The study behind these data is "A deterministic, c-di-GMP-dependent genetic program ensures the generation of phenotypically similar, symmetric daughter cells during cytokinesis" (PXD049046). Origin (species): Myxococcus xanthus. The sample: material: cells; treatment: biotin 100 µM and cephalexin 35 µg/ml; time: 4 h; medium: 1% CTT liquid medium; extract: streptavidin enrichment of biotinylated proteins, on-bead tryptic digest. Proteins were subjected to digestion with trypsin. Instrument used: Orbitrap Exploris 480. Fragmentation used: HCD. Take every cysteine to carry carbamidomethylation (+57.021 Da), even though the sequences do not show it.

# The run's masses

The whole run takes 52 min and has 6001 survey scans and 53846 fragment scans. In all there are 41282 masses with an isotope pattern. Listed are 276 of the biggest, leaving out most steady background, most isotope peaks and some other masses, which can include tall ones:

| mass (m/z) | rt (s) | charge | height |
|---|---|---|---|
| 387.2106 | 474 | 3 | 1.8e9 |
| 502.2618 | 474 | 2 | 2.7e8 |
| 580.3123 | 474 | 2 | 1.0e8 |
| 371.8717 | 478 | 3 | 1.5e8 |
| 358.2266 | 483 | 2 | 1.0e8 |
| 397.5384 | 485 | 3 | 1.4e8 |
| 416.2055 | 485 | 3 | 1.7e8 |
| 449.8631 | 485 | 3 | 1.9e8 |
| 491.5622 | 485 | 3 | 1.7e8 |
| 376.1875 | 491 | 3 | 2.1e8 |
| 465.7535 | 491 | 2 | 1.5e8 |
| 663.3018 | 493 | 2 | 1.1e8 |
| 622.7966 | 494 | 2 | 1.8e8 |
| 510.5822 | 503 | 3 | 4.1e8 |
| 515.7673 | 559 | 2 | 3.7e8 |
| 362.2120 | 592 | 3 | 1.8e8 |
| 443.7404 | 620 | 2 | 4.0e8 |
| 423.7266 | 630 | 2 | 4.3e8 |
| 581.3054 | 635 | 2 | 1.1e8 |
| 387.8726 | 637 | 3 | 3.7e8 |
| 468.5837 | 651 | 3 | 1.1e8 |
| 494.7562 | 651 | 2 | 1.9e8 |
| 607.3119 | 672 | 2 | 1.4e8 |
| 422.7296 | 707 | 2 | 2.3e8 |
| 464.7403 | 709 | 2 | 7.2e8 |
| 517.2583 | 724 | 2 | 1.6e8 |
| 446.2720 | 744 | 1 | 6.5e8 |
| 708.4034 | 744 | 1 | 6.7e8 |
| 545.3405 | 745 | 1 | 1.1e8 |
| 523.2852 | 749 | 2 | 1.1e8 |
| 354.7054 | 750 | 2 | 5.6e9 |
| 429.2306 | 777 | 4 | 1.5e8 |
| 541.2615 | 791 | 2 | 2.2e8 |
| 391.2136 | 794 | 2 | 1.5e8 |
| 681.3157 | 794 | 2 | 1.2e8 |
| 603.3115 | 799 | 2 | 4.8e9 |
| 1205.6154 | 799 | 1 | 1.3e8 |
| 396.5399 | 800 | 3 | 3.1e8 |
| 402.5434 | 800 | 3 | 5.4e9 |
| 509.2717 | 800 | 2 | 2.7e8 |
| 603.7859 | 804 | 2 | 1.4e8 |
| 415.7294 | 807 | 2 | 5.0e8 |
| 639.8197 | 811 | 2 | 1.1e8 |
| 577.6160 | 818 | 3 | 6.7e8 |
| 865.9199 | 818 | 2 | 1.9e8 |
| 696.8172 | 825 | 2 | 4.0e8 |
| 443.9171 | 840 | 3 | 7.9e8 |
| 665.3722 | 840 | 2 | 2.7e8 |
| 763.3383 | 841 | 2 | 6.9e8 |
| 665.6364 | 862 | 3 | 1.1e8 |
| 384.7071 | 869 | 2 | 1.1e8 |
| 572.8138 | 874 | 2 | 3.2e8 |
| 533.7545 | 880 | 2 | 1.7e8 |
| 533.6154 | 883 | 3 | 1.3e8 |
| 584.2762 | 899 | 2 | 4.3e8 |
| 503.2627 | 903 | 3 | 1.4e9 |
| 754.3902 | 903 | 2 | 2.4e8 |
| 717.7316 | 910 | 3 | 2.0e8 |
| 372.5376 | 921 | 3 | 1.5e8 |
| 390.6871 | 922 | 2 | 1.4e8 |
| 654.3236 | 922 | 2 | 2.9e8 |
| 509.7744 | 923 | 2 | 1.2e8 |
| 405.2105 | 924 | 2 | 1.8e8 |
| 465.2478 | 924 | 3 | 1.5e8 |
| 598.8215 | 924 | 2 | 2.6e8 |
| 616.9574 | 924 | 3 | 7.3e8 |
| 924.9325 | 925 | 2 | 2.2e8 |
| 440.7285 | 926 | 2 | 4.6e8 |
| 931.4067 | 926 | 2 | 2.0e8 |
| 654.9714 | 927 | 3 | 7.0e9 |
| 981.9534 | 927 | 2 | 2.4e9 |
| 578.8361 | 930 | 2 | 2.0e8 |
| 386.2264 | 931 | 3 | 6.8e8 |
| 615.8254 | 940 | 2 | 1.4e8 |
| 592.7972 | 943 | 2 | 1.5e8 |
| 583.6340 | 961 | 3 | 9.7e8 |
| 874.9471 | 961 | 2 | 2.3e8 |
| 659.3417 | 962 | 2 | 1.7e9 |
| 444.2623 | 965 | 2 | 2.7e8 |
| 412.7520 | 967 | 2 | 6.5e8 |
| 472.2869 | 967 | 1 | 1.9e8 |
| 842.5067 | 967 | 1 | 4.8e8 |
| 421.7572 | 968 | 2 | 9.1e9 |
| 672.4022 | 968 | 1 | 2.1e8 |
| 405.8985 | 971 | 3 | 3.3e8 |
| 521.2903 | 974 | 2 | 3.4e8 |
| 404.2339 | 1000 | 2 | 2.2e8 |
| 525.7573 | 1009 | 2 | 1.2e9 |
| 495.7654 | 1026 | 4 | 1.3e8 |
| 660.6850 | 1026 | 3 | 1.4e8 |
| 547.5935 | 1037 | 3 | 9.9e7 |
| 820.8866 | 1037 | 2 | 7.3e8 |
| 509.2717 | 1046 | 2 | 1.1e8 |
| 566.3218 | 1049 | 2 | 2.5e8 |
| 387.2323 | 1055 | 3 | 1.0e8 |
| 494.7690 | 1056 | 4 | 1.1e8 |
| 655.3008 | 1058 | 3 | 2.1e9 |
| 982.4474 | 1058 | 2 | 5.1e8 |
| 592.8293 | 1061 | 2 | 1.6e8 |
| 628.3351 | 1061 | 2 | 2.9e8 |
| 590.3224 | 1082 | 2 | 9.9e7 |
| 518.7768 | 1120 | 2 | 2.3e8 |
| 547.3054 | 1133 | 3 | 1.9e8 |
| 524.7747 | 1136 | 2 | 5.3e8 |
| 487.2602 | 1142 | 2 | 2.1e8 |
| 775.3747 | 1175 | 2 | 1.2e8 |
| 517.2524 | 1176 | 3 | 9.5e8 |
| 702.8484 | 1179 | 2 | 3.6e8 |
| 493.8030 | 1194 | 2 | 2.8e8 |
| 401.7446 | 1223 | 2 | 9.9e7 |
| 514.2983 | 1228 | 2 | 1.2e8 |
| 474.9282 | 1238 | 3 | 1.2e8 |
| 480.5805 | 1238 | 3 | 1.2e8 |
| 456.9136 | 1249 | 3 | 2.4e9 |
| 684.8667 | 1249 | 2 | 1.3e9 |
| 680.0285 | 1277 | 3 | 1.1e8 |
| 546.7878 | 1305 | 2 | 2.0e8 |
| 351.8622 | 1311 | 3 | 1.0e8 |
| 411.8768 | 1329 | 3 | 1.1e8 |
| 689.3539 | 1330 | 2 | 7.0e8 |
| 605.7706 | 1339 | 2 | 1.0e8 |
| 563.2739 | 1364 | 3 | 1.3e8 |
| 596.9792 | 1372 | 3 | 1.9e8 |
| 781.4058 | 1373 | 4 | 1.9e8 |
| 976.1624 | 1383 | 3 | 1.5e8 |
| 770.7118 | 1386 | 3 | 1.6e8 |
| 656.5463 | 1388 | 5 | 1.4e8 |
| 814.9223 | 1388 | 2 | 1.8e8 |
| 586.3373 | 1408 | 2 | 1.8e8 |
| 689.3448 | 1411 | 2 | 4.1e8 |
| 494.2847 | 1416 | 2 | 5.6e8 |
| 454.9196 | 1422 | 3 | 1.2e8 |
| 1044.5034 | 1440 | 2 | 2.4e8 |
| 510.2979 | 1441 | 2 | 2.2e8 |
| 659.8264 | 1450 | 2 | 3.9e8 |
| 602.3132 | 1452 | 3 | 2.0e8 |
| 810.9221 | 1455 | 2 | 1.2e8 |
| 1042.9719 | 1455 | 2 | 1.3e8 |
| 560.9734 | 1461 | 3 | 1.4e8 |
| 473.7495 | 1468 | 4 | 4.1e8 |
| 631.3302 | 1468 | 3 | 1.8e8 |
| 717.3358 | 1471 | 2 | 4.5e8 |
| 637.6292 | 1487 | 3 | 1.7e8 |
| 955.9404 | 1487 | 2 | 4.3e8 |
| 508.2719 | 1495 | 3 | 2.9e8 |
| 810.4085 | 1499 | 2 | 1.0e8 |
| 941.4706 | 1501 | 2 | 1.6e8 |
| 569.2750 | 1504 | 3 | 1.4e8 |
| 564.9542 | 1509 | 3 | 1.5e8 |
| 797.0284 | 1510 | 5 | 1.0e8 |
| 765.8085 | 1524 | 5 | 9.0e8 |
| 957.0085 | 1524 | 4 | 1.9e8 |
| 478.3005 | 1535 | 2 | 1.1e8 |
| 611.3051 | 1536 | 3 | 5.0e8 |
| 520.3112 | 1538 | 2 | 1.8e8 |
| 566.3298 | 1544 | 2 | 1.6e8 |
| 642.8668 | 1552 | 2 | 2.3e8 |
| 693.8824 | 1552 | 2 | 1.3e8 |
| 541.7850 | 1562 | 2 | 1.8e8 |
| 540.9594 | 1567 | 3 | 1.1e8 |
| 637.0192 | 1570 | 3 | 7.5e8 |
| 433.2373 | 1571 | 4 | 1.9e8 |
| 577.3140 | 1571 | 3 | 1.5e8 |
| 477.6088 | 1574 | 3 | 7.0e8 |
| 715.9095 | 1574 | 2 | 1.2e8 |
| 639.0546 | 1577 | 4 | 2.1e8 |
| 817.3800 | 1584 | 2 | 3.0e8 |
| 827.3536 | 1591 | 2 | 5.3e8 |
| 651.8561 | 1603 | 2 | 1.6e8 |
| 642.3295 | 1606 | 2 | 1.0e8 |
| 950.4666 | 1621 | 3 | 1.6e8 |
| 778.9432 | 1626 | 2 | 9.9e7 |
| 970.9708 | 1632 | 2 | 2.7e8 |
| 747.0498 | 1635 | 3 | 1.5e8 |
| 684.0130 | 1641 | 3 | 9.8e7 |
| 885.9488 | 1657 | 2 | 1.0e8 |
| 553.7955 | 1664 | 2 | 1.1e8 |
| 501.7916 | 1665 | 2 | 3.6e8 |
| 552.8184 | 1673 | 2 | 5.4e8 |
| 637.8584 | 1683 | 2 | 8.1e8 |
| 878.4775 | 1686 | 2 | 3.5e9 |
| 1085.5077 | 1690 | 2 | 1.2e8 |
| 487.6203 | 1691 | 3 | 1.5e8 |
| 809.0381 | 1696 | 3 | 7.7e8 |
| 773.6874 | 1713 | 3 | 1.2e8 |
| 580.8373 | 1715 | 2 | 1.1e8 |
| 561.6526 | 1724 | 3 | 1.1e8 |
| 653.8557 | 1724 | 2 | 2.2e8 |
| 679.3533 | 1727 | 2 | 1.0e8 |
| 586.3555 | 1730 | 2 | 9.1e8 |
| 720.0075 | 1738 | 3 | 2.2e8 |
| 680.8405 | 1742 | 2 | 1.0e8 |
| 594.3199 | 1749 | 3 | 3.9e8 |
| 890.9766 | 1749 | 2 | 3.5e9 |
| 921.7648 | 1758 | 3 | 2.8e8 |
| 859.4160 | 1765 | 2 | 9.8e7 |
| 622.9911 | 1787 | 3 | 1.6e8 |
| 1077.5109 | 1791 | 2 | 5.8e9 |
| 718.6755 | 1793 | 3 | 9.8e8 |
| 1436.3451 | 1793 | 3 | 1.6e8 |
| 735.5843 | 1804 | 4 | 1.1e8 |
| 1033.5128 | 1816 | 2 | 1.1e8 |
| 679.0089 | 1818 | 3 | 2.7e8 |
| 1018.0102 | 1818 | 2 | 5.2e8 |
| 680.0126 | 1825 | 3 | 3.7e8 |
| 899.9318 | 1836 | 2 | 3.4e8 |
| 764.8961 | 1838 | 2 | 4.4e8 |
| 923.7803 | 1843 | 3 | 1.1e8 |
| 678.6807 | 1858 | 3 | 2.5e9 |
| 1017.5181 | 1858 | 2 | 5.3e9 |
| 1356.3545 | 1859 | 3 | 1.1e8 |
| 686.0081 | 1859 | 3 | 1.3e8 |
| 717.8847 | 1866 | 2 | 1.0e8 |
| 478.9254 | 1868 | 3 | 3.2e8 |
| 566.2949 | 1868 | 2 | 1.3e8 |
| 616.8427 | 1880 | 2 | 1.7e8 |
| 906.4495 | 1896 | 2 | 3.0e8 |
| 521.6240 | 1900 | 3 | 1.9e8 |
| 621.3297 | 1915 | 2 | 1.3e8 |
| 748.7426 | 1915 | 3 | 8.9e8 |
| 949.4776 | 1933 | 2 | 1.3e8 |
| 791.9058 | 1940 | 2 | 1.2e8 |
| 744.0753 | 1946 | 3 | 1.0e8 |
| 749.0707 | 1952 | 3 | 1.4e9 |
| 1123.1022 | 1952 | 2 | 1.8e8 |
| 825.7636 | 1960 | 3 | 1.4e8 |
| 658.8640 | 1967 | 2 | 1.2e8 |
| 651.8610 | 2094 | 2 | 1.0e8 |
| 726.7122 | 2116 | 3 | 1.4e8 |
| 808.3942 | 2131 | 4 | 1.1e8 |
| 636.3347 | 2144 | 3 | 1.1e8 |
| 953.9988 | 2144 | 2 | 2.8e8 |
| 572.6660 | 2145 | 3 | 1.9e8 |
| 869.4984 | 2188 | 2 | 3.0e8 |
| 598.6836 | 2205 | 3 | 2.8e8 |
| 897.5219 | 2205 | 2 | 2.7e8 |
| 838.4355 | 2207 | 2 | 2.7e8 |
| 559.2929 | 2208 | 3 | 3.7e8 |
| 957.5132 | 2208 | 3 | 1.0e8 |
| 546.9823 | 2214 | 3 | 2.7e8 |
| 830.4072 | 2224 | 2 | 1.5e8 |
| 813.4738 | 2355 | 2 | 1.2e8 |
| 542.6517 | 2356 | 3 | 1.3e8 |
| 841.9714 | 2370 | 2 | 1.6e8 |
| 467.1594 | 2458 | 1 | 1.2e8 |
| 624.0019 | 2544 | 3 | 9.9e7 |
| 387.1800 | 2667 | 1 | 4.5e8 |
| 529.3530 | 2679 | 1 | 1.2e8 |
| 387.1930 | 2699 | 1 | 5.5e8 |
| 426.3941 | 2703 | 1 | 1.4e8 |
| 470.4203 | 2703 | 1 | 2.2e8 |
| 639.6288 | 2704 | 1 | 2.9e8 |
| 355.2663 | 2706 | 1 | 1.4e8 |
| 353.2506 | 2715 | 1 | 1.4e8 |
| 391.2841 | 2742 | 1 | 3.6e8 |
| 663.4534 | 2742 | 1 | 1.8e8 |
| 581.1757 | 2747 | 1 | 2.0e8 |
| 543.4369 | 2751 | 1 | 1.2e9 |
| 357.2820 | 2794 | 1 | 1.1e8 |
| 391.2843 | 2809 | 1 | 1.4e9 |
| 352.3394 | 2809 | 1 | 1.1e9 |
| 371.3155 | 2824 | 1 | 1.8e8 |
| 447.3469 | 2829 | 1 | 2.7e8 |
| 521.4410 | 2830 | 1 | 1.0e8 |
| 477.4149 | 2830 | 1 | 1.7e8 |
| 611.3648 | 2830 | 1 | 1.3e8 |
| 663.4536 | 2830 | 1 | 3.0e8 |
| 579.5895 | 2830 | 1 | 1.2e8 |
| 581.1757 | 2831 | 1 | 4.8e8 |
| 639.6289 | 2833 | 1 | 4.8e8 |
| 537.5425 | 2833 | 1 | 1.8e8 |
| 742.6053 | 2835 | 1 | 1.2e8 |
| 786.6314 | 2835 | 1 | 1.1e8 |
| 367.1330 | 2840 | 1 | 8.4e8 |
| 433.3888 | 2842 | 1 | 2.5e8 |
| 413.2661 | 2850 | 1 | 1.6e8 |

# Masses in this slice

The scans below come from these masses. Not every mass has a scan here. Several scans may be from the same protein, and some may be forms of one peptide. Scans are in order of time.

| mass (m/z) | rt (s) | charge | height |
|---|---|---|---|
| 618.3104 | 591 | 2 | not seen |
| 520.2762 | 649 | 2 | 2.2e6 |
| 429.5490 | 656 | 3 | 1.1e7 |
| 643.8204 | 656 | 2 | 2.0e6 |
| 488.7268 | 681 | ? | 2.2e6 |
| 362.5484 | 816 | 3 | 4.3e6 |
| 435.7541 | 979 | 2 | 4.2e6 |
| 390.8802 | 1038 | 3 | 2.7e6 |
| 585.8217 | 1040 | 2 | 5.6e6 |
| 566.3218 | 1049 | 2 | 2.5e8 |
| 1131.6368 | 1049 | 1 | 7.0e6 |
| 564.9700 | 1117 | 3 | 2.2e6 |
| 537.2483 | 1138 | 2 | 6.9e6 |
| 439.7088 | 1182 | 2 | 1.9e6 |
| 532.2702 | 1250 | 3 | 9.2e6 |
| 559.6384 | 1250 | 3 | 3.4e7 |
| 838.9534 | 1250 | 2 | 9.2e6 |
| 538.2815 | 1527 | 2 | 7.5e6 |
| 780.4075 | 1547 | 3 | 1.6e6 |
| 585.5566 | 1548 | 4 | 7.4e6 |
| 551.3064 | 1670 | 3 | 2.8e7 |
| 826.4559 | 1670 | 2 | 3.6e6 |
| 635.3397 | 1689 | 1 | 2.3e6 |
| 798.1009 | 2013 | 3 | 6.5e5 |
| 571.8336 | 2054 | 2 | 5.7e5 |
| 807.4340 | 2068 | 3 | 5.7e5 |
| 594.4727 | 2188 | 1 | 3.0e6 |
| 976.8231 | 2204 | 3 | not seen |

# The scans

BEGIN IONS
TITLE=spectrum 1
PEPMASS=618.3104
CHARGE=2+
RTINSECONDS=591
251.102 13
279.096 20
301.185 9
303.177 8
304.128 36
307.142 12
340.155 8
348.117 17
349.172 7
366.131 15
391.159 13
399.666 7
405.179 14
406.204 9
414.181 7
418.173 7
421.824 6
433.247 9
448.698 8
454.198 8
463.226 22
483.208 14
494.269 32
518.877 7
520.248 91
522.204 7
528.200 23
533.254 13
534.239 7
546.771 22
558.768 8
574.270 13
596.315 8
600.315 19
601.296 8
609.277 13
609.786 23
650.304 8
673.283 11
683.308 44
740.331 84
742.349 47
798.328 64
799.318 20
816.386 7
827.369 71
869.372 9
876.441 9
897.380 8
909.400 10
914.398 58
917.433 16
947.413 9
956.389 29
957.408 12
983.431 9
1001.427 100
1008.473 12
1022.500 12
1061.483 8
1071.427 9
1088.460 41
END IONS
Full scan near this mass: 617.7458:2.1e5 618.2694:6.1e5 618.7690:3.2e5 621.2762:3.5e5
Annotation: y4 494.269, y8 909.400, y9 1008.473, b7 742.349, b10 1061.483, y10-NH3 2+ 574.270, prec-NH3 2+ 609.786
Peptide: ARVEGNDVGYR (confidence 0.90)
Source protein: Xaa-Pro aminopeptidase (pepP, Q1DAR8)
Apparently also in the isolation window: FSSSSGYGGGSSR (2+, m/z 618.27): y4 406.204, y5 463.226, y6 520.248, y7 683.308, y8 740.331, y11 1001.427, y12 1088.460

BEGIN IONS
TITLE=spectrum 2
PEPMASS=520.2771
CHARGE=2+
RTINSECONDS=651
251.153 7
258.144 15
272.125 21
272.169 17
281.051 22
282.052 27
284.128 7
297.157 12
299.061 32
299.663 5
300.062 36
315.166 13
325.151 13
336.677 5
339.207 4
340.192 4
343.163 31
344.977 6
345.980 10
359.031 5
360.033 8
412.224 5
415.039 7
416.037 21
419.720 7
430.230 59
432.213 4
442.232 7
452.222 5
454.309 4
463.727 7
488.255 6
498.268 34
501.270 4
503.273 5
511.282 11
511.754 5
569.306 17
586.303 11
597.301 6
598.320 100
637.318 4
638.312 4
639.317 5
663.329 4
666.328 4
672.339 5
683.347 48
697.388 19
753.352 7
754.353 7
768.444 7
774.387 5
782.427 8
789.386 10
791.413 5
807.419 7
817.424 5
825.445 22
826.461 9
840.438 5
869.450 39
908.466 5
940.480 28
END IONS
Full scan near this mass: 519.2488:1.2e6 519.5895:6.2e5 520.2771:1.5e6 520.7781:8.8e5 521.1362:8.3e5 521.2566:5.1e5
Annotation: y4 430.230, y5 501.270, y6 598.320, y6 2+ 299.663, y7 697.388, y9 825.445, y10 940.480, b3 272.125, b4 343.163, b5 442.232, y2-H2O 258.144, y3-H2O 315.166, y4-H2O 412.224, y7-H2O 2+ 340.192, b4-H2O 325.151, prec-NH3 2+ 511.754
Peptide: VDGAVPAPGEK (confidence 0.90)
Source protein: Xaa-Pro aminopeptidase (pepP, Q1DAR8)

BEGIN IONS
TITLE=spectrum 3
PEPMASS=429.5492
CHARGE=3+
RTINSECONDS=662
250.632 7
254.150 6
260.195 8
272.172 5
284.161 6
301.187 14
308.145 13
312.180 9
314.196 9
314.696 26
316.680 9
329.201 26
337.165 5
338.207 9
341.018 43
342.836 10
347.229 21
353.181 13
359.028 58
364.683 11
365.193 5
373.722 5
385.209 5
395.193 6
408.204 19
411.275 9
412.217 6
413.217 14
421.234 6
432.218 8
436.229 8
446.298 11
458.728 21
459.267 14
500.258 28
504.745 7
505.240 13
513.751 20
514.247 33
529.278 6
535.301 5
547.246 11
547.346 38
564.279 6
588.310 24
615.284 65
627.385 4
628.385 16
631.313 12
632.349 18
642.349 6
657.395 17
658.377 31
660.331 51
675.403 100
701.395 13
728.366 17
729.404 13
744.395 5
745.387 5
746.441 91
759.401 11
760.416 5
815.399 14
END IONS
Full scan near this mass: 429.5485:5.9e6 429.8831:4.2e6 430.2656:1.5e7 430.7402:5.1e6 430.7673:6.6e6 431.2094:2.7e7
Annotation: y2 312.180, y4 500.258, y4 2+ 250.632, y5 615.284, y5 2+ 308.145, y6 728.366, y6 2+ 364.683, y7 815.399, y7 2+ 408.204, y8 2+ 458.728, y9-H2O 2+ 513.751, y9-NH3 2+ 514.247, b3-H2O 353.181
Peptide: ELQTSIDSTHR (confidence 0.99)
Source protein: Xaa-Pro aminopeptidase (pepP, Q1DAR8)
Apparently also in the isolation window: LAQTVTVK (2+, m/z 430.27): y3 347.229, y4 446.298, y5 547.346, y6 675.403, y7 746.441

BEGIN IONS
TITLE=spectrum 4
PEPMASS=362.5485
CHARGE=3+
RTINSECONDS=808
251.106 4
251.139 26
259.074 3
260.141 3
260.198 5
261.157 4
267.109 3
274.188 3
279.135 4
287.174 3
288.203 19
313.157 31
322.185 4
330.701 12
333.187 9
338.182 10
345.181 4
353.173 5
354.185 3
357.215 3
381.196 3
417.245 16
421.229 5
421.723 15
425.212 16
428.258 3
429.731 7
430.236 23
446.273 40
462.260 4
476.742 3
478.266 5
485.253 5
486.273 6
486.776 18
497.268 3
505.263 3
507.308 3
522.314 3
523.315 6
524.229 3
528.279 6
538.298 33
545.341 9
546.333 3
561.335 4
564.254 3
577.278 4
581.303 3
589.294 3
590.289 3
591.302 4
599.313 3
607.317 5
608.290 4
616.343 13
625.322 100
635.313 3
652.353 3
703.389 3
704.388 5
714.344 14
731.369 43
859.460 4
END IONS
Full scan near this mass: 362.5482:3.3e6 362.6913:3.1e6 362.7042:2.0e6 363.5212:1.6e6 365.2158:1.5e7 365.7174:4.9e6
Annotation: y2 288.203, y3 417.245, y5 616.343, y6 731.369, y7 859.460, y7 2+ 430.236, y8 2+ 486.776, y4-NH3 528.279, y5-NH3 599.313, y6-NH3 714.344, y7-H2O 2+ 421.229, y7-NH3 2+ 421.723, y8-NH3 2+ 478.266, internal LKD 357.215
Peptide: LLKDAQELR (confidence 0.99)
Source protein: Xaa-Pro aminopeptidase (pepP, Q1DAR8)

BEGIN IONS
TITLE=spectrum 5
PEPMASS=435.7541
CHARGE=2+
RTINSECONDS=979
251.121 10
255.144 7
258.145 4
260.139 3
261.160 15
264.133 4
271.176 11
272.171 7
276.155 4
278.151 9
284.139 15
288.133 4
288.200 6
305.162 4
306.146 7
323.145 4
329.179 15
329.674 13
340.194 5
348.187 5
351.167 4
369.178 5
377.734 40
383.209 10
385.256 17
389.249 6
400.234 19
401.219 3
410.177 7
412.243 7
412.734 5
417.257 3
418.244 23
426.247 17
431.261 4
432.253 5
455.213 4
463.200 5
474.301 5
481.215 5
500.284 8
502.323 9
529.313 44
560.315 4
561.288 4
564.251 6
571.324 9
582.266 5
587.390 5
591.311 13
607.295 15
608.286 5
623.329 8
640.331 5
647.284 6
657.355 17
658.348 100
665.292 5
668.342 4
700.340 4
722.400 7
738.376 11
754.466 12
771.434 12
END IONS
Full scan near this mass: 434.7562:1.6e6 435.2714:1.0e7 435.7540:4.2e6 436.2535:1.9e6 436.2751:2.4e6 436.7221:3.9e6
Annotation: y2 272.171, y3 385.256, y4 500.284, y5 571.324, y6 658.348, y6 2+ 329.674, y7 771.434, y2-NH3 255.144, y6-H2O 640.331
Peptide: VLSADIPR (confidence 0.99)
Source protein: Xaa-Pro aminopeptidase (pepP, Q1DAR8)

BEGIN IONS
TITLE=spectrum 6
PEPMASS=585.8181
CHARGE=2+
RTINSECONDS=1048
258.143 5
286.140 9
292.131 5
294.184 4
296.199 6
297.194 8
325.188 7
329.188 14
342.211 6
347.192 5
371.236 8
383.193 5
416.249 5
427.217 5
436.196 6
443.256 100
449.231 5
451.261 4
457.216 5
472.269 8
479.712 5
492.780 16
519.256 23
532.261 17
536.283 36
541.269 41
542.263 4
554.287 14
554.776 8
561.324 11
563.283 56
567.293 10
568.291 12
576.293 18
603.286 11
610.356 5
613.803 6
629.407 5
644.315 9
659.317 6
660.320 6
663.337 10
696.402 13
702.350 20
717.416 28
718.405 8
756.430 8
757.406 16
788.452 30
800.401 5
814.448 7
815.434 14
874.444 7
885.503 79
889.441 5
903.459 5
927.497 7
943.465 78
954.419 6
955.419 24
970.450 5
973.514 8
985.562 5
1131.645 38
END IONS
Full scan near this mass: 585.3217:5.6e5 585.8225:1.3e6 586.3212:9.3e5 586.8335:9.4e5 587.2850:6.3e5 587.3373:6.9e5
Annotation: y5 644.315, y6 757.406, y8 943.465, y9 2+ 536.283
Peptide: VKGELWEGPR (confidence 0.99)
Source protein: Xaa-Pro aminopeptidase (pepP, Q1DAR8)

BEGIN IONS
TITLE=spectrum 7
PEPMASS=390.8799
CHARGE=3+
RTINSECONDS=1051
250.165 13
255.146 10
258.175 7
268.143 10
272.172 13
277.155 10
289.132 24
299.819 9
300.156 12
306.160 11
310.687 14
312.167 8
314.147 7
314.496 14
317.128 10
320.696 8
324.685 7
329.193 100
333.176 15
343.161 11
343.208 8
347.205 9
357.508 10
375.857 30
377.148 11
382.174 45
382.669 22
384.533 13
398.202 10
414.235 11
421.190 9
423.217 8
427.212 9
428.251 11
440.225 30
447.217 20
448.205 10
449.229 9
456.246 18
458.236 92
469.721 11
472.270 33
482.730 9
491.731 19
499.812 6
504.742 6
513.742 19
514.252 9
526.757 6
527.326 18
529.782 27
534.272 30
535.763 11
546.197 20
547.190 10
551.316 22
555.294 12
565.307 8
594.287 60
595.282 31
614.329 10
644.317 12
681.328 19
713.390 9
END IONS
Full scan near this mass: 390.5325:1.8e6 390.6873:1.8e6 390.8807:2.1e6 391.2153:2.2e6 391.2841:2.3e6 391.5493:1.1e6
Annotation: y2 272.172, y3 329.193, y4 458.236, y5 644.317, b4 414.235, y2-NH3 255.146, y3-NH3 312.167, y4-H2O 440.225, y5-NH3 2+ 314.147, internal GEL 300.156, internal KGEL 428.251
Peptide: VKGELWEGPR (confidence 0.99)
Source protein: Xaa-Pro aminopeptidase (pepP, Q1DAR8)

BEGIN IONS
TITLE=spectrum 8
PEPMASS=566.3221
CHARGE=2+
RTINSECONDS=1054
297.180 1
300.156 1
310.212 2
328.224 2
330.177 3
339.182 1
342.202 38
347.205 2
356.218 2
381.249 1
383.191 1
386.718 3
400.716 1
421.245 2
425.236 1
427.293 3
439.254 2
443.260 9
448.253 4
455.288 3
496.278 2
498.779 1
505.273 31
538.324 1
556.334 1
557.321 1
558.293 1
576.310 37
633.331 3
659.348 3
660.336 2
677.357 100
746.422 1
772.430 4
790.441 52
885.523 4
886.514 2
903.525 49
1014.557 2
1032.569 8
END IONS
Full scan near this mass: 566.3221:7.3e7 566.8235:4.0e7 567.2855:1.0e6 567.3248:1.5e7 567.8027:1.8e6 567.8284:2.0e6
Annotation: y3 347.205, y4 448.253, y5 505.273, y6 576.310, y7 677.357, y7 2+ 339.182, y8 790.441, y9 903.525, y10 1032.569, b3 342.202, b4 455.288, b5 556.334, y3-NH3 330.177, y7-H2O 659.348, y7-NH3 660.336, y8-H2O 772.430, y8-H2O 2+ 386.718, y9-H2O 885.523, y9-H2O 2+ 443.260, y10-H2O 1014.557, b5-H2O 538.324, a4 427.293, prec-H2O 2+ 557.321, internal LLT-H2O 310.212, internal LLT 328.224, internal ELL 356.218
Peptide: VELLTAGTTAR (confidence 0.99)
Source protein: Lipoprotein (BHS09_33705, A0AAE6KWT9)

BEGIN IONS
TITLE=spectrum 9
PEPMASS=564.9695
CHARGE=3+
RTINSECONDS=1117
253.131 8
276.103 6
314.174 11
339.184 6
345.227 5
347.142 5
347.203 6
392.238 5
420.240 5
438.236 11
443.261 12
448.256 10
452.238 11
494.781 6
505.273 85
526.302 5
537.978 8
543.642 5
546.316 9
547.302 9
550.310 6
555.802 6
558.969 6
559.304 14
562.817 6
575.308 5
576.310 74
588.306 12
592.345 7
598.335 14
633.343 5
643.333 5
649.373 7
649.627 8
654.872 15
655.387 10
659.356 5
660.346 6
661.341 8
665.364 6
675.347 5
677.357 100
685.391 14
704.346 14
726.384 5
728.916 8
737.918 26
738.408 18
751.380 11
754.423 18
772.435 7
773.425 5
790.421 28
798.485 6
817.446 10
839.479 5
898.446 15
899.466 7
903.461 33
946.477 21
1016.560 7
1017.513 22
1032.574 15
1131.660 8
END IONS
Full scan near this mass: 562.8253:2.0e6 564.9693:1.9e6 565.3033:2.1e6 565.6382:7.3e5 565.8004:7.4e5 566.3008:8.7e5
Relative to scan 8, this peptide measures about 561.26 Da heavier. Shared peaks include that scan's y3, y4, y5, y6, y7, y7 2+ and y10. Shifted by that mass: that scan's b3 to 903.461 (b9 here), b4 to 1016.560 (b10 here).
Annotation: y3 347.203, y4 448.256, y5 505.273, y6 576.310, y7 677.357, y7 2+ 339.184, y10 1032.574, y11 1131.660, y15 2+ 737.918, b3 276.103, b4 347.142, b7 661.341, b9 903.461, b9 2+ 452.238, b10 1016.560, b11 2+ 559.304, y7-H2O 659.356, y7-NH3 660.346, y8-H2O 772.435, y8-NH3 773.425, y9-H2O 2+ 443.261, y13-NH3 2+ 665.364, y15-H2O 2+ 728.916, b7-H2O 643.333, b8-CH4SO 726.384, b16-NH3 2+ 751.380, a7 633.343, prec-CH4SO 3+ 543.642, prec-H2O 3+ 558.969
Peptide: AM[+15.9949]GASKVELLTAGTTAR (confidence 0.99)
Source protein: Lipoprotein (BHS09_33705, A0AAE6KWT9)

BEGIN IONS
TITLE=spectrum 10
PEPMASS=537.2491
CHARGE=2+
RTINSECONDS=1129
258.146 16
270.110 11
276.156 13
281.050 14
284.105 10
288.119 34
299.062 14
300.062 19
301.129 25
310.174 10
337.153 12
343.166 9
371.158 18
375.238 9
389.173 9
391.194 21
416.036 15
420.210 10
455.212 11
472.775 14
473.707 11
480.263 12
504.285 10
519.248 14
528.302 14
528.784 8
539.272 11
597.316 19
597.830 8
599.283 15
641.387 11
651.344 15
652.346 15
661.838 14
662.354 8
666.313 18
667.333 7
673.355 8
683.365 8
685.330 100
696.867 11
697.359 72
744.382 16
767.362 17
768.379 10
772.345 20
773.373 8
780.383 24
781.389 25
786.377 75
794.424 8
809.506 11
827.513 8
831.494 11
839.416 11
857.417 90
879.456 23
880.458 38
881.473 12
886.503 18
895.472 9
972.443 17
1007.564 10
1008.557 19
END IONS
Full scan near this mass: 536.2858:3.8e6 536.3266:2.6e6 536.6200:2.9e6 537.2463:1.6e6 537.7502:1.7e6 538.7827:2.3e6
Annotation: y3 391.194, y5 685.330, y5 2+ 343.166, y6 786.377, y7 857.417, y8 972.443, b3 288.119, y7-H2O 2+ 420.210, b3-H2O 270.110, b4-H2O 371.158
Peptide: TDATFFTDR (confidence 0.99)
Source protein: Xaa-Pro aminopeptidase (pepP, Q1DAR8)

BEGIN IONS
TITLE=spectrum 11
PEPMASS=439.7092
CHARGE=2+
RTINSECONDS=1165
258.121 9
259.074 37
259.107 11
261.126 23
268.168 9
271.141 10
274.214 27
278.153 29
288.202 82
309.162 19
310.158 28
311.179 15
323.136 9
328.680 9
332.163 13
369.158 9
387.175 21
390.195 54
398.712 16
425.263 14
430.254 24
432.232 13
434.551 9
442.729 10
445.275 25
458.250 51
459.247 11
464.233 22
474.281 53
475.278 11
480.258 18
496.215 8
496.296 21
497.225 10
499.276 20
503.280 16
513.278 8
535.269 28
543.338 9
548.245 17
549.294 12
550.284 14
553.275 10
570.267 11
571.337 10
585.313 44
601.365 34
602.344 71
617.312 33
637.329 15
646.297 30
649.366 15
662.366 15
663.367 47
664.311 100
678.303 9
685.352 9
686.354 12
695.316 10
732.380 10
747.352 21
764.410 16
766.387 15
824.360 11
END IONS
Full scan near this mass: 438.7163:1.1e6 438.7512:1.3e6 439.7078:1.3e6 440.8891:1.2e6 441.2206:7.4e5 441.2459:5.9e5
Annotation: y2 278.153, y3 464.233, y4 535.269, y5 664.311, y2-NH3 261.126, y5-H2O 646.297
Peptide: DVEAWMK (confidence 0.95)
Source protein: Xaa-Pro aminopeptidase (pepP, Q1DAR8)
Apparently also in the isolation window: FRDEFEAHIR (3+, m/z 440.55): y2 288.202, y3 425.263, y4 496.296, b4 548.245, b5 695.316, b6 824.360

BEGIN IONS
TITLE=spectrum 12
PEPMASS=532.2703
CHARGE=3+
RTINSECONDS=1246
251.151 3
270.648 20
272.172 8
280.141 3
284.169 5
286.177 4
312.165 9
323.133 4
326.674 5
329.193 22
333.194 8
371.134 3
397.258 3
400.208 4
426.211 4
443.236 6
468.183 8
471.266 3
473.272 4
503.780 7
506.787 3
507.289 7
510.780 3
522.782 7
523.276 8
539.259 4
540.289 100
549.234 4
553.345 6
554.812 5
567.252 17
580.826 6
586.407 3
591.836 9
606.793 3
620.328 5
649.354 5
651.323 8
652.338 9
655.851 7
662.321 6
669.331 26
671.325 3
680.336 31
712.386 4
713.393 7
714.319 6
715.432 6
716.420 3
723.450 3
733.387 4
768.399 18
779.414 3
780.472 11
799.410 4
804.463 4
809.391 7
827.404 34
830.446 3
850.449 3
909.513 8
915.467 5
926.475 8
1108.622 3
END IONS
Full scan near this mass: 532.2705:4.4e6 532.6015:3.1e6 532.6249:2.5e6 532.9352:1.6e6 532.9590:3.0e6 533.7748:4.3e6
Annotation: y3 329.193, y4 443.236, y5 540.289, y5 2+ 270.648, y6 669.331, y7 768.399, y8 915.467, b5 468.183, b6 567.252, b7 680.336, b8 827.404, b9 926.475, y3-NH3 312.165, y4-NH3 426.211, y6-H2O 651.323, b7-H2O 662.321, b8-H2O 809.391, a6 539.259, a7 652.338, a8 799.410
Peptide: GGHTDVLFVEPNPGR (confidence 0.99)
Source protein: Xaa-Pro aminopeptidase (pepP, Q1DAR8)
Apparently also in the isolation window: TAIAMAQEGGIGVIHK (3+, m/z 532.62): y2 284.169, b3 286.177, y3 397.258, y5 553.345, y7 723.450, y8 780.472, y9 909.513

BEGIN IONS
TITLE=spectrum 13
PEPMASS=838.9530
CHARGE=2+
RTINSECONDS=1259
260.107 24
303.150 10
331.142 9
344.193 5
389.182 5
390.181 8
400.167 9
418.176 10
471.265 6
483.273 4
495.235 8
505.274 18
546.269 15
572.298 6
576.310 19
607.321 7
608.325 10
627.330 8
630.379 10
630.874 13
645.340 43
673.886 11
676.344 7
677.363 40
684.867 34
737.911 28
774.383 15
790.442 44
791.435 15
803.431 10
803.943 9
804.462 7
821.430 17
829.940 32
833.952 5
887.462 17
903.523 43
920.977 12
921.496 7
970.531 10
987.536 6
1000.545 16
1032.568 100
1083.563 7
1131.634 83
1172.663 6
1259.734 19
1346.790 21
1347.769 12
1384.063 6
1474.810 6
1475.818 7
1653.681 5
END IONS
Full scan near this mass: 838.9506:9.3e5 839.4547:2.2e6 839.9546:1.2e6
Against scan 9, this peptide measures about 16.00 Da lighter. The peaks in common include scan 9's y5, y6, y7, y10 and y15 2+. Moved by the same mass: that scan's b3 to 260.107, b4 to 331.142, b7 to 645.340, b9 to 887.462, b10 to 1000.545.
Annotation: y5 505.274, y6 576.310, y7 677.363, y8 790.442, y9 903.523, y10 1032.568, y11 1131.634, y12 1259.734, y12 2+ 630.379, y13 1346.790, y13 2+ 673.886, y15 1474.810, y15 2+ 737.911, y16 2+ 803.431, b3 260.107, b4 331.142, b5 418.176, b6 546.269, b7 645.340, b8 774.383, b9 887.462, b10 1000.545, b5-H2O 400.167, b7-H2O 627.330, a4 303.150, a5 390.181, prec-H2O 2+ 829.940, internal GASK 344.193, y15 isotope 1475.818
Peptide: AMGASKVELLTAGTTAR (confidence 0.99)
Source protein: Lipoprotein (BHS09_33705, A0AAE6KWT9)

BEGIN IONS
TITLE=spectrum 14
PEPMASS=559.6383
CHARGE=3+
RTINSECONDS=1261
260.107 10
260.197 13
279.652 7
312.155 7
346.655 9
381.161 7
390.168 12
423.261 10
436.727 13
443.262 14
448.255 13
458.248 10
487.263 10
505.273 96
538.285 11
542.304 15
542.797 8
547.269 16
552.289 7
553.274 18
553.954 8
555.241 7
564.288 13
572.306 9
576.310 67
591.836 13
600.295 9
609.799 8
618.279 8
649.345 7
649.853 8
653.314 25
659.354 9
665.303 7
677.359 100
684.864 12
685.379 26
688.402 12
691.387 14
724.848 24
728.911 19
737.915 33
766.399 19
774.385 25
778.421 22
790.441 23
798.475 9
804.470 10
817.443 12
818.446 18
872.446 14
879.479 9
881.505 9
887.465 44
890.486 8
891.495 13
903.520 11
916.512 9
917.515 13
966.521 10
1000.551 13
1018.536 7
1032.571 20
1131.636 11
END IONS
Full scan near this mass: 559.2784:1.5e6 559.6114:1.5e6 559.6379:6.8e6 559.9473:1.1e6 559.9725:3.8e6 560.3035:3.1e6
The same neutral mass as scan 13, in a different charge state and at about the same time. Shared peaks include scan 13's y5, y6, y7, y8, y9, y10, y11 and y15 2+.
Annotation: y4 448.255, y5 505.273, y6 576.310, y7 677.359, y8 790.441, y9 903.520, y10 1032.571, y11 1131.636, y15 2+ 737.915, b3 260.107, b8 774.385, b9 887.465, b10 1000.551, y5-H2O 487.263, y6-H2O 2+ 279.652, y7-H2O 659.354, y9-H2O 2+ 443.262, y15-H2O 2+ 728.911, b11-H2O 2+ 542.304
Peptide: AMGASKVELLTAGTTAR (confidence 0.99)
Source protein: Lipoprotein (BHS09_33705, A0AAE6KWT9)

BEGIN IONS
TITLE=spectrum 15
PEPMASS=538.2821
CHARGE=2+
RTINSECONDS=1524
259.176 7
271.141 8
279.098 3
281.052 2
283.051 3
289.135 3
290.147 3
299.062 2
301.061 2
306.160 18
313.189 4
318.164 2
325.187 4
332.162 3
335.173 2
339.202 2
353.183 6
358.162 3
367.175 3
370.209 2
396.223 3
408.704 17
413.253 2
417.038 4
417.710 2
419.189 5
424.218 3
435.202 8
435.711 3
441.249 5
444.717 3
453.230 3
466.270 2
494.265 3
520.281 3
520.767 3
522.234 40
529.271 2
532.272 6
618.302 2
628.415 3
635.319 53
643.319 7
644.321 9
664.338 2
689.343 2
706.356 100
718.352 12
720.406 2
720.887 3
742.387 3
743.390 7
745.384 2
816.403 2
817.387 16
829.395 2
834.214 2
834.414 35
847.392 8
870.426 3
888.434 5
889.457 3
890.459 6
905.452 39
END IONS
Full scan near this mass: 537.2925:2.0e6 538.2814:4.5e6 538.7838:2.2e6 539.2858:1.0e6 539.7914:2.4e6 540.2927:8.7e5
Annotation: y2 306.160, y3 435.202, y4 522.234, y5 635.319, y5 2+ 318.164, y6 706.356, y7 834.414, y7 2+ 417.710, y8 905.452, y8 2+ 453.230, b4 370.209, b5 441.249, y2-NH3 289.135, y7-H2O 816.403, y7-NH3 817.387, y7-H2O 2+ 408.704, y8-NH3 2+ 444.717, b4-NH3 353.183, b5-NH3 424.218, a5 413.253, internal AQA 271.141, internal LAQ 313.189
Peptide: GLAQALSEMR (confidence 0.99)
Source protein: Xaa-Pro aminopeptidase (pepP, Q1DAR8)

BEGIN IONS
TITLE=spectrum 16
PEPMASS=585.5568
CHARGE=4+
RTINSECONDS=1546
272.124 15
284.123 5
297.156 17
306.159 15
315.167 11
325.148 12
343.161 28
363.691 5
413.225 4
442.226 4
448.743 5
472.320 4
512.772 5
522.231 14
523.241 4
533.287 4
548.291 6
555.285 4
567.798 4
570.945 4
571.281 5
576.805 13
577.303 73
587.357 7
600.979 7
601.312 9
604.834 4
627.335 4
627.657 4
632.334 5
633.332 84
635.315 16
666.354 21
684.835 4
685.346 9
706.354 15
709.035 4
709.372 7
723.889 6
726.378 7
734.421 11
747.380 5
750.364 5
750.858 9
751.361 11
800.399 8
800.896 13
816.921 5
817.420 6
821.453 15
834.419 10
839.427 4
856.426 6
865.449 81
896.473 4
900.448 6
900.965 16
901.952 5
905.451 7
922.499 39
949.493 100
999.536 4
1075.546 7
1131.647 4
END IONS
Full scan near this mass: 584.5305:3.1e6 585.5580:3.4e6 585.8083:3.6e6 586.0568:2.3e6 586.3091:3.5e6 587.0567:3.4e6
Compared with scan 15, the neutral mass is about 1263.65 Da heavier. Shared peaks include scan 15's y2, y4, y5, y6, y7 and y8.
Annotation: y2 306.159, y4 522.231, y5 635.315, y6 706.354, y7 834.419, y8 905.451, y10 1075.546, y13 2+ 723.889, y15 2+ 816.921, y16 2+ 865.449, y16 3+ 577.303, y17 2+ 900.965, y17 3+ 600.979, y18 2+ 949.493, y18 3+ 633.332, y19 3+ 666.354, y21 3+ 709.035, y22 3+ 747.380, b3 272.124, b4 343.161, b5 442.226, b17 2+ 817.420, b4-H2O 325.148, b15-NH3 2+ 709.372, a4 315.167, internal PGE 284.123, y17 3+ isotope 601.312
Peptide: VDGAVPAPGEKDKGLAQALSEMR (confidence 0.99)
Source protein: Xaa-Pro aminopeptidase (pepP, Q1DAR8)

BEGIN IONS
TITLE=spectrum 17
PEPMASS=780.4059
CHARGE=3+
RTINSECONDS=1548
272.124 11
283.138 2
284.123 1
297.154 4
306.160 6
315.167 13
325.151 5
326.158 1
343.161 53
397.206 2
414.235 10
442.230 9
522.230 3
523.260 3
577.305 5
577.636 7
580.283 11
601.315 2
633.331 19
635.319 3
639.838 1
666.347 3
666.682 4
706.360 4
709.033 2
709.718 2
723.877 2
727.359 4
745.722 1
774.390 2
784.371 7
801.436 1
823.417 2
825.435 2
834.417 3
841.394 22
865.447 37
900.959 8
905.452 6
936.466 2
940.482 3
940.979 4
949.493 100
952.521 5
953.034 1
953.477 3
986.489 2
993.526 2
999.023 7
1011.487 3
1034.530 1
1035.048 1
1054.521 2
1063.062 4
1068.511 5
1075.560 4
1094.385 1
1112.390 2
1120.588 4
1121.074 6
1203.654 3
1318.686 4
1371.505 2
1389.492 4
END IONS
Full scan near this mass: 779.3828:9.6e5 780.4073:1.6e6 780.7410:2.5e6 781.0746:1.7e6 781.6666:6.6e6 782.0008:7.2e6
The same neutral mass as scan 16, at another charge and at about the same time. Shared peaks include that scan's y5, y6, y7, y8, y10, y16 2+, y17 2+ and y18 2+.
Annotation: y2 306.160, y4 522.230, y5 635.319, y6 706.360, y7 834.417, y8 905.452, y10 1075.560, y11 1203.654, y12 1318.686, y16 2+ 865.447, y17 2+ 900.959, y18 2+ 949.493, y19 2+ 999.023, y20 2+ 1034.530, y21 2+ 1063.062, y22 2+ 1120.588, b3 272.124, b4 343.161, b5 442.230, y18-H2O 2+ 940.482, y18-NH3 2+ 940.979, b4-H2O 325.151, a4 315.167, a5 414.235, prec-H2O 3+ 774.390, internal PGE 284.123
Peptide: VDGAVPAPGEKDKGLAQALSEMR (confidence 0.99)
Source protein: Xaa-Pro aminopeptidase (pepP, Q1DAR8)

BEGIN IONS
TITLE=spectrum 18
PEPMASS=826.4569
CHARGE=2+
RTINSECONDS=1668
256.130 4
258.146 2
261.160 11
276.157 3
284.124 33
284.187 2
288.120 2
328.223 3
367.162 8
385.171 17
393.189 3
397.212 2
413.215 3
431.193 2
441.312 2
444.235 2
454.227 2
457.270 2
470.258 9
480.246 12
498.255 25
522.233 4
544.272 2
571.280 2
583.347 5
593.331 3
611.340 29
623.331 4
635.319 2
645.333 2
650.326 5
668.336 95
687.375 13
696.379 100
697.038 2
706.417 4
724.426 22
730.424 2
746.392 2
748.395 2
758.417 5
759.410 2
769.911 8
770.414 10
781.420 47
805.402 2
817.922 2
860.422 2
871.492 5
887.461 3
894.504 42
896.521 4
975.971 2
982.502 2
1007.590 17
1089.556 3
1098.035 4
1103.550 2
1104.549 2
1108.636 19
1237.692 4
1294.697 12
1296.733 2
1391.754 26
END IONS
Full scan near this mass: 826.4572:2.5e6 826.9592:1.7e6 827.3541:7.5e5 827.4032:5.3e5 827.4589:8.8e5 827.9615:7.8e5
Annotation: y2 276.157, y3 413.215, y5 571.280, y6 668.336, y7 781.420, y8 894.504, y9 1007.590, y10 1108.636, y11 1237.692, y12 1294.697, y13 1391.754, y13 2+ 696.379, y14 2+ 769.911, b2 261.160, b5 544.272, b6 645.333, b7 758.417, b8 871.492, y2-H2O 258.146, y6-H2O 650.326, y13-H2O 2+ 687.375, internal PTG 256.130, internal PGE 284.124, internal GET 288.120, internal TLI 328.223, internal PGET 385.171, internal PTGH 393.189, internal FPGE 431.193, internal PGETL 498.255, internal PTGHE 522.233, internal PGETLI 611.340, y14 2+ isotope 770.414
Peptide: LFPGETLIIPTGHEK (confidence 0.99)
Source protein: Xaa-Pro aminopeptidase (pepP, Q1DAR8)

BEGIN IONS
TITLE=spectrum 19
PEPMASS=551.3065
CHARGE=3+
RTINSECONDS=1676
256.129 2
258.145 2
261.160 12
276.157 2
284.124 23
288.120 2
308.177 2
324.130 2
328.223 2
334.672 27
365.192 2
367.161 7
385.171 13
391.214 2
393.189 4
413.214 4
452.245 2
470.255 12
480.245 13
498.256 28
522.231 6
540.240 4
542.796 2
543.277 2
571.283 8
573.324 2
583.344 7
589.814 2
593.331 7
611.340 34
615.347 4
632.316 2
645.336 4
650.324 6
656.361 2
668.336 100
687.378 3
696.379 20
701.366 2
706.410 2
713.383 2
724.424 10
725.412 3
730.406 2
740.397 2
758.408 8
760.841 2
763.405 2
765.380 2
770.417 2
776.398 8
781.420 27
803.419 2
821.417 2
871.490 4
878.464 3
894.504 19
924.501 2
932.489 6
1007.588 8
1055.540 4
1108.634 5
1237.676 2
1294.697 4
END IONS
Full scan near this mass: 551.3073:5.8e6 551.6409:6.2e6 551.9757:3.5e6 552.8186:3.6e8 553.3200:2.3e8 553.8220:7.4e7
Same neutral mass as scan 18, at another charge and at about the same time. Recurring here: that scan's y6, y7, y8, y9, y10, y11, y12 and y13 2+.
Annotation: y2 276.157, y3 413.214, y5 571.283, y6 668.336, y6 2+ 334.672, y7 781.420, y7 2+ 391.214, y8 894.504, y9 1007.588, y10 1108.634, y11 1237.676, y12 1294.697, y13 2+ 696.379, b2 261.160, b7 758.408, b8 871.490, y2-H2O 258.145, y6-H2O 650.324, y7-H2O 763.405, y13-H2O 2+ 687.378, b7-H2O 740.397, internal PTG 256.129, internal PGE 284.124, internal GET 288.120, internal GHE 324.130, internal TLI 328.223, internal PGET 385.171, internal PTGH 393.189, internal PGETL 498.256, internal PTGHE 522.231, internal PGETLI 611.340
Peptide: LFPGETLIIPTGHEK (confidence 0.99)
Source protein: Xaa-Pro aminopeptidase (pepP, Q1DAR8)

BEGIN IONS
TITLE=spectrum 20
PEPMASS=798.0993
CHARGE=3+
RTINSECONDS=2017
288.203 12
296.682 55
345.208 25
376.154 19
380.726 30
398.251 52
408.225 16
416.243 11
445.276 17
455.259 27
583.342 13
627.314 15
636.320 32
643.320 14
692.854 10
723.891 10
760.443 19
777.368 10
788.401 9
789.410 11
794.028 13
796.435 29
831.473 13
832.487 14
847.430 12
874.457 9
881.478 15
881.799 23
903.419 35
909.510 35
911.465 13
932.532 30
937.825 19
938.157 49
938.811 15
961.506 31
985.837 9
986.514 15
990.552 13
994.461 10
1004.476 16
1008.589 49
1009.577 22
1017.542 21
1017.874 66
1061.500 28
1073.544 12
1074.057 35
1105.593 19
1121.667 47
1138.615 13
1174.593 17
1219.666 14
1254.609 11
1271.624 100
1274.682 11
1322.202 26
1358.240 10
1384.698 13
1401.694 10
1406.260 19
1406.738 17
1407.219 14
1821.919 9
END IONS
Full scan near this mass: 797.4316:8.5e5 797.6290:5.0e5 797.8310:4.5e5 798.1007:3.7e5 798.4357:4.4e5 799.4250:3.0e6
Annotation: y7 903.419, y8 1004.476, y9 1061.500, y10 1174.593, y11 1271.624, y11 2+ 636.320, y12 1384.698, y12 2+ 692.854, b9 796.435, b10 909.510, b10 2+ 455.259, b11 1008.589, b12 1121.667, y11-NH3 1254.609, y11-H2O 2+ 627.314, y18-H2O 2+ 961.506
Peptide: KGPLGSAGQLVIPIGTPMEEIER (confidence 0.90)
Source protein: Sigma-54 dependent DNA-binding response regulator (MXAN_2516, Q1D9D8)

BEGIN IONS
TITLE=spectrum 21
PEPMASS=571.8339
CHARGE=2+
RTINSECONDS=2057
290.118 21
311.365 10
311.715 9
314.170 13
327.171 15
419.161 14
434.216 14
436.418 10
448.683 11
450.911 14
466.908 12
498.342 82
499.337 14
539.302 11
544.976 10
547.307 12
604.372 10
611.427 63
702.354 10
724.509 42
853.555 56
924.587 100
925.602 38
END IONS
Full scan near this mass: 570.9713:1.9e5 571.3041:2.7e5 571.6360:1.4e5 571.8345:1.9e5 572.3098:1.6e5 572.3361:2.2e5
Annotation: y4 498.342, y5 611.427, y6 724.509, y7 853.555, y8 924.587, b3 290.118, b4 419.161, internal AEL 314.170
Peptide: SMAELLPILR (confidence 0.99)
Source protein: a variant or close relative of Sigma-54 dependent DNA-binding response regulator (MXAN_2516, Q1D9D8)

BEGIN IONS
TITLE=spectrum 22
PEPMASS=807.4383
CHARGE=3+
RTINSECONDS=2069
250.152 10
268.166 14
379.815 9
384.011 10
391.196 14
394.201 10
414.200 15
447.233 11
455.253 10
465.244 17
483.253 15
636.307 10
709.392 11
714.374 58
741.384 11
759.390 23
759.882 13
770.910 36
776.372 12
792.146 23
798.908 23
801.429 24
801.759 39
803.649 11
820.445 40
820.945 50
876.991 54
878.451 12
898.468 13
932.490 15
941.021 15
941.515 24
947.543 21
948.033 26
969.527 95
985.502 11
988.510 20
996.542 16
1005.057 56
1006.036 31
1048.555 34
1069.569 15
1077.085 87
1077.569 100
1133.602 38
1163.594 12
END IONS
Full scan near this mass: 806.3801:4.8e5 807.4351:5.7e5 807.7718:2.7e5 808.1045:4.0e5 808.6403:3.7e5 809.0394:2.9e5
Annotation: y12 2+ 714.374, y13 2+ 770.910, y14 2+ 820.445, y15 2+ 876.991, y16 2+ 941.021, y17 2+ 969.527, y18 2+ 1005.057, y19 2+ 1048.555, y20 2+ 1077.085, y21 2+ 1133.602, b3 268.166, b6 483.253, y16-NH3 2+ 932.490, y18-NH3 2+ 996.542, b3-H2O 250.152, b5-H2O 394.201, b6-H2O 465.244, prec-H2O 3+ 801.429, prec-NH3 3+ 801.759, y14 2+ isotope 820.945, y16 2+ isotope 941.515
Peptide: GPLGSAGQLVIPIGTPMEEIERR (confidence 0.90)
Source protein: Sigma-54 dependent DNA-binding response regulator (MXAN_2516, Q1D9D8)

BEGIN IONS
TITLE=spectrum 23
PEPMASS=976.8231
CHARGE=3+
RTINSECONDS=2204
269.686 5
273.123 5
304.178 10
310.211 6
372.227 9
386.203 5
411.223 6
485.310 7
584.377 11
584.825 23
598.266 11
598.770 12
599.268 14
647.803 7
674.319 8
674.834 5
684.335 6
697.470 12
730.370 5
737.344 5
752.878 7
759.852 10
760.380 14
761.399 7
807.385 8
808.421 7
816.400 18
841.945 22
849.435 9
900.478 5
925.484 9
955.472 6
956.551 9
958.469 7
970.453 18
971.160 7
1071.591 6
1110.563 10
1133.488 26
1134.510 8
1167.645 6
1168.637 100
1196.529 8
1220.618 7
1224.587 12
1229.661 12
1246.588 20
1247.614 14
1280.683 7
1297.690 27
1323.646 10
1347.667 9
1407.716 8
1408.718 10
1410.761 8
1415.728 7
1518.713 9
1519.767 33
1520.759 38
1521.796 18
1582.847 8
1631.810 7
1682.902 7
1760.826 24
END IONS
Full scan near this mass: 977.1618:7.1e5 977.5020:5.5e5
Annotation: y3 372.227, y4 485.310, y5 584.377, y6 697.470, y8 956.551, y9 1071.591, y10 1168.637, y10 2+ 584.825, y11 1297.690, y12 1410.761, y15 1682.902, y15 2+ 841.945, b2 304.178, b7 807.385, b8 970.453, b9 1133.488, b10 1246.588, b11 2+ 674.319, b13 1518.713, b13 2+ 759.852, b14 1631.810, b14 2+ 816.400, b15 1760.826, prec-NH3 3+ 971.160, internal TGN 273.123, internal LTGN 386.203
Peptide: FRPGSDFYYLTGNLEPDCVLVLQPK (confidence 0.99)
Source protein: Xaa-Pro aminopeptidase (pepP, Q1DAR8)

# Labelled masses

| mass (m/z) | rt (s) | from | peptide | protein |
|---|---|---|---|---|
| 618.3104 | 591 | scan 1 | ARVEGNDVGYR | pepP |
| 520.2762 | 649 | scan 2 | VDGAVPAPGEK | pepP |
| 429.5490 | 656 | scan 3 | ELQTSIDSTHR | pepP |
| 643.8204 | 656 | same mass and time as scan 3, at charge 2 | ELQTSIDSTHR | pepP |
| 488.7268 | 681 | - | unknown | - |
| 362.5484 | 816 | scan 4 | LLKDAQELR | pepP |
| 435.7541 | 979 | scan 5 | VLSADIPR | pepP |
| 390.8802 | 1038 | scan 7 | VKGELWEGPR | pepP |
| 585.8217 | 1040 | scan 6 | VKGELWEGPR | pepP |
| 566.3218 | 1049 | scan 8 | VELLTAGTTAR | Lipoprotein (A0AAE6KWT9) |
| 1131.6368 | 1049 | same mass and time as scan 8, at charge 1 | VELLTAGTTAR | Lipoprotein (A0AAE6KWT9) |
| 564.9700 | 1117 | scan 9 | AM[+15.9949]GASKVELLTAGTTAR | Lipoprotein (A0AAE6KWT9) |
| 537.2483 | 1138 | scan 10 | TDATFFTDR | pepP |
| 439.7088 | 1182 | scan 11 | DVEAWMK | pepP |
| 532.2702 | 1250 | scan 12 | GGHTDVLFVEPNPGR | pepP |
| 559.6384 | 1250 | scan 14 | AMGASKVELLTAGTTAR | Lipoprotein (A0AAE6KWT9) |
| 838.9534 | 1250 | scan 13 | AMGASKVELLTAGTTAR | Lipoprotein (A0AAE6KWT9) |
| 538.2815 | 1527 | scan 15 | GLAQALSEMR | pepP |
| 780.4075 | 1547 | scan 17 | VDGAVPAPGEKDKGLAQALSEMR | pepP |
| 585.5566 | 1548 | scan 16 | VDGAVPAPGEKDKGLAQALSEMR | pepP |
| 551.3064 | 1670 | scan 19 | LFPGETLIIPTGHEK | pepP |
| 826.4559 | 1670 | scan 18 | LFPGETLIIPTGHEK | pepP |
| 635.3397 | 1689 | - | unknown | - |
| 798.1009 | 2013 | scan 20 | KGPLGSAGQLVIPIGTPMEEIER | Sigma-54 dependent DNA-binding response regulator (Q1D9D8) |
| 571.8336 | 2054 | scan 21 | SMAELLPILR | a variant or close relative of Sigma-54 dependent DNA-binding response regulator (Q1D9D8) |
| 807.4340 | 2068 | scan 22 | GPLGSAGQLVIPIGTPMEEIERR | Sigma-54 dependent DNA-binding response regulator (Q1D9D8) |
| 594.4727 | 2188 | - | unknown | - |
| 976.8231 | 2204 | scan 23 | FRPGSDFYYLTGNLEPDCVLVLQPK | pepP |

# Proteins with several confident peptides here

- Scans 1, 2, 3, 4, 5, 6, 7, 10, 11, 12, 15, 16, 17, 18, 19 and 23: 13 peptides of Xaa-Pro aminopeptidase (pepP, Q1DAR8). These scans cover residues 83-97, 107-131, 134-167, 213-255, 281-291, 484-491 and 495-501 of its 516 residues.
- Scans 8, 9, 13 and 14: 2 peptides of Lipoprotein (BHS09_33705, A0AAE6KWT9). These scans cover residues 75-91 of its 115 residues.
- Scans 20, 21 and 22: 3 peptides of Sigma-54 dependent DNA-binding response regulator (MXAN_2516, Q1D9D8) or of its close relatives.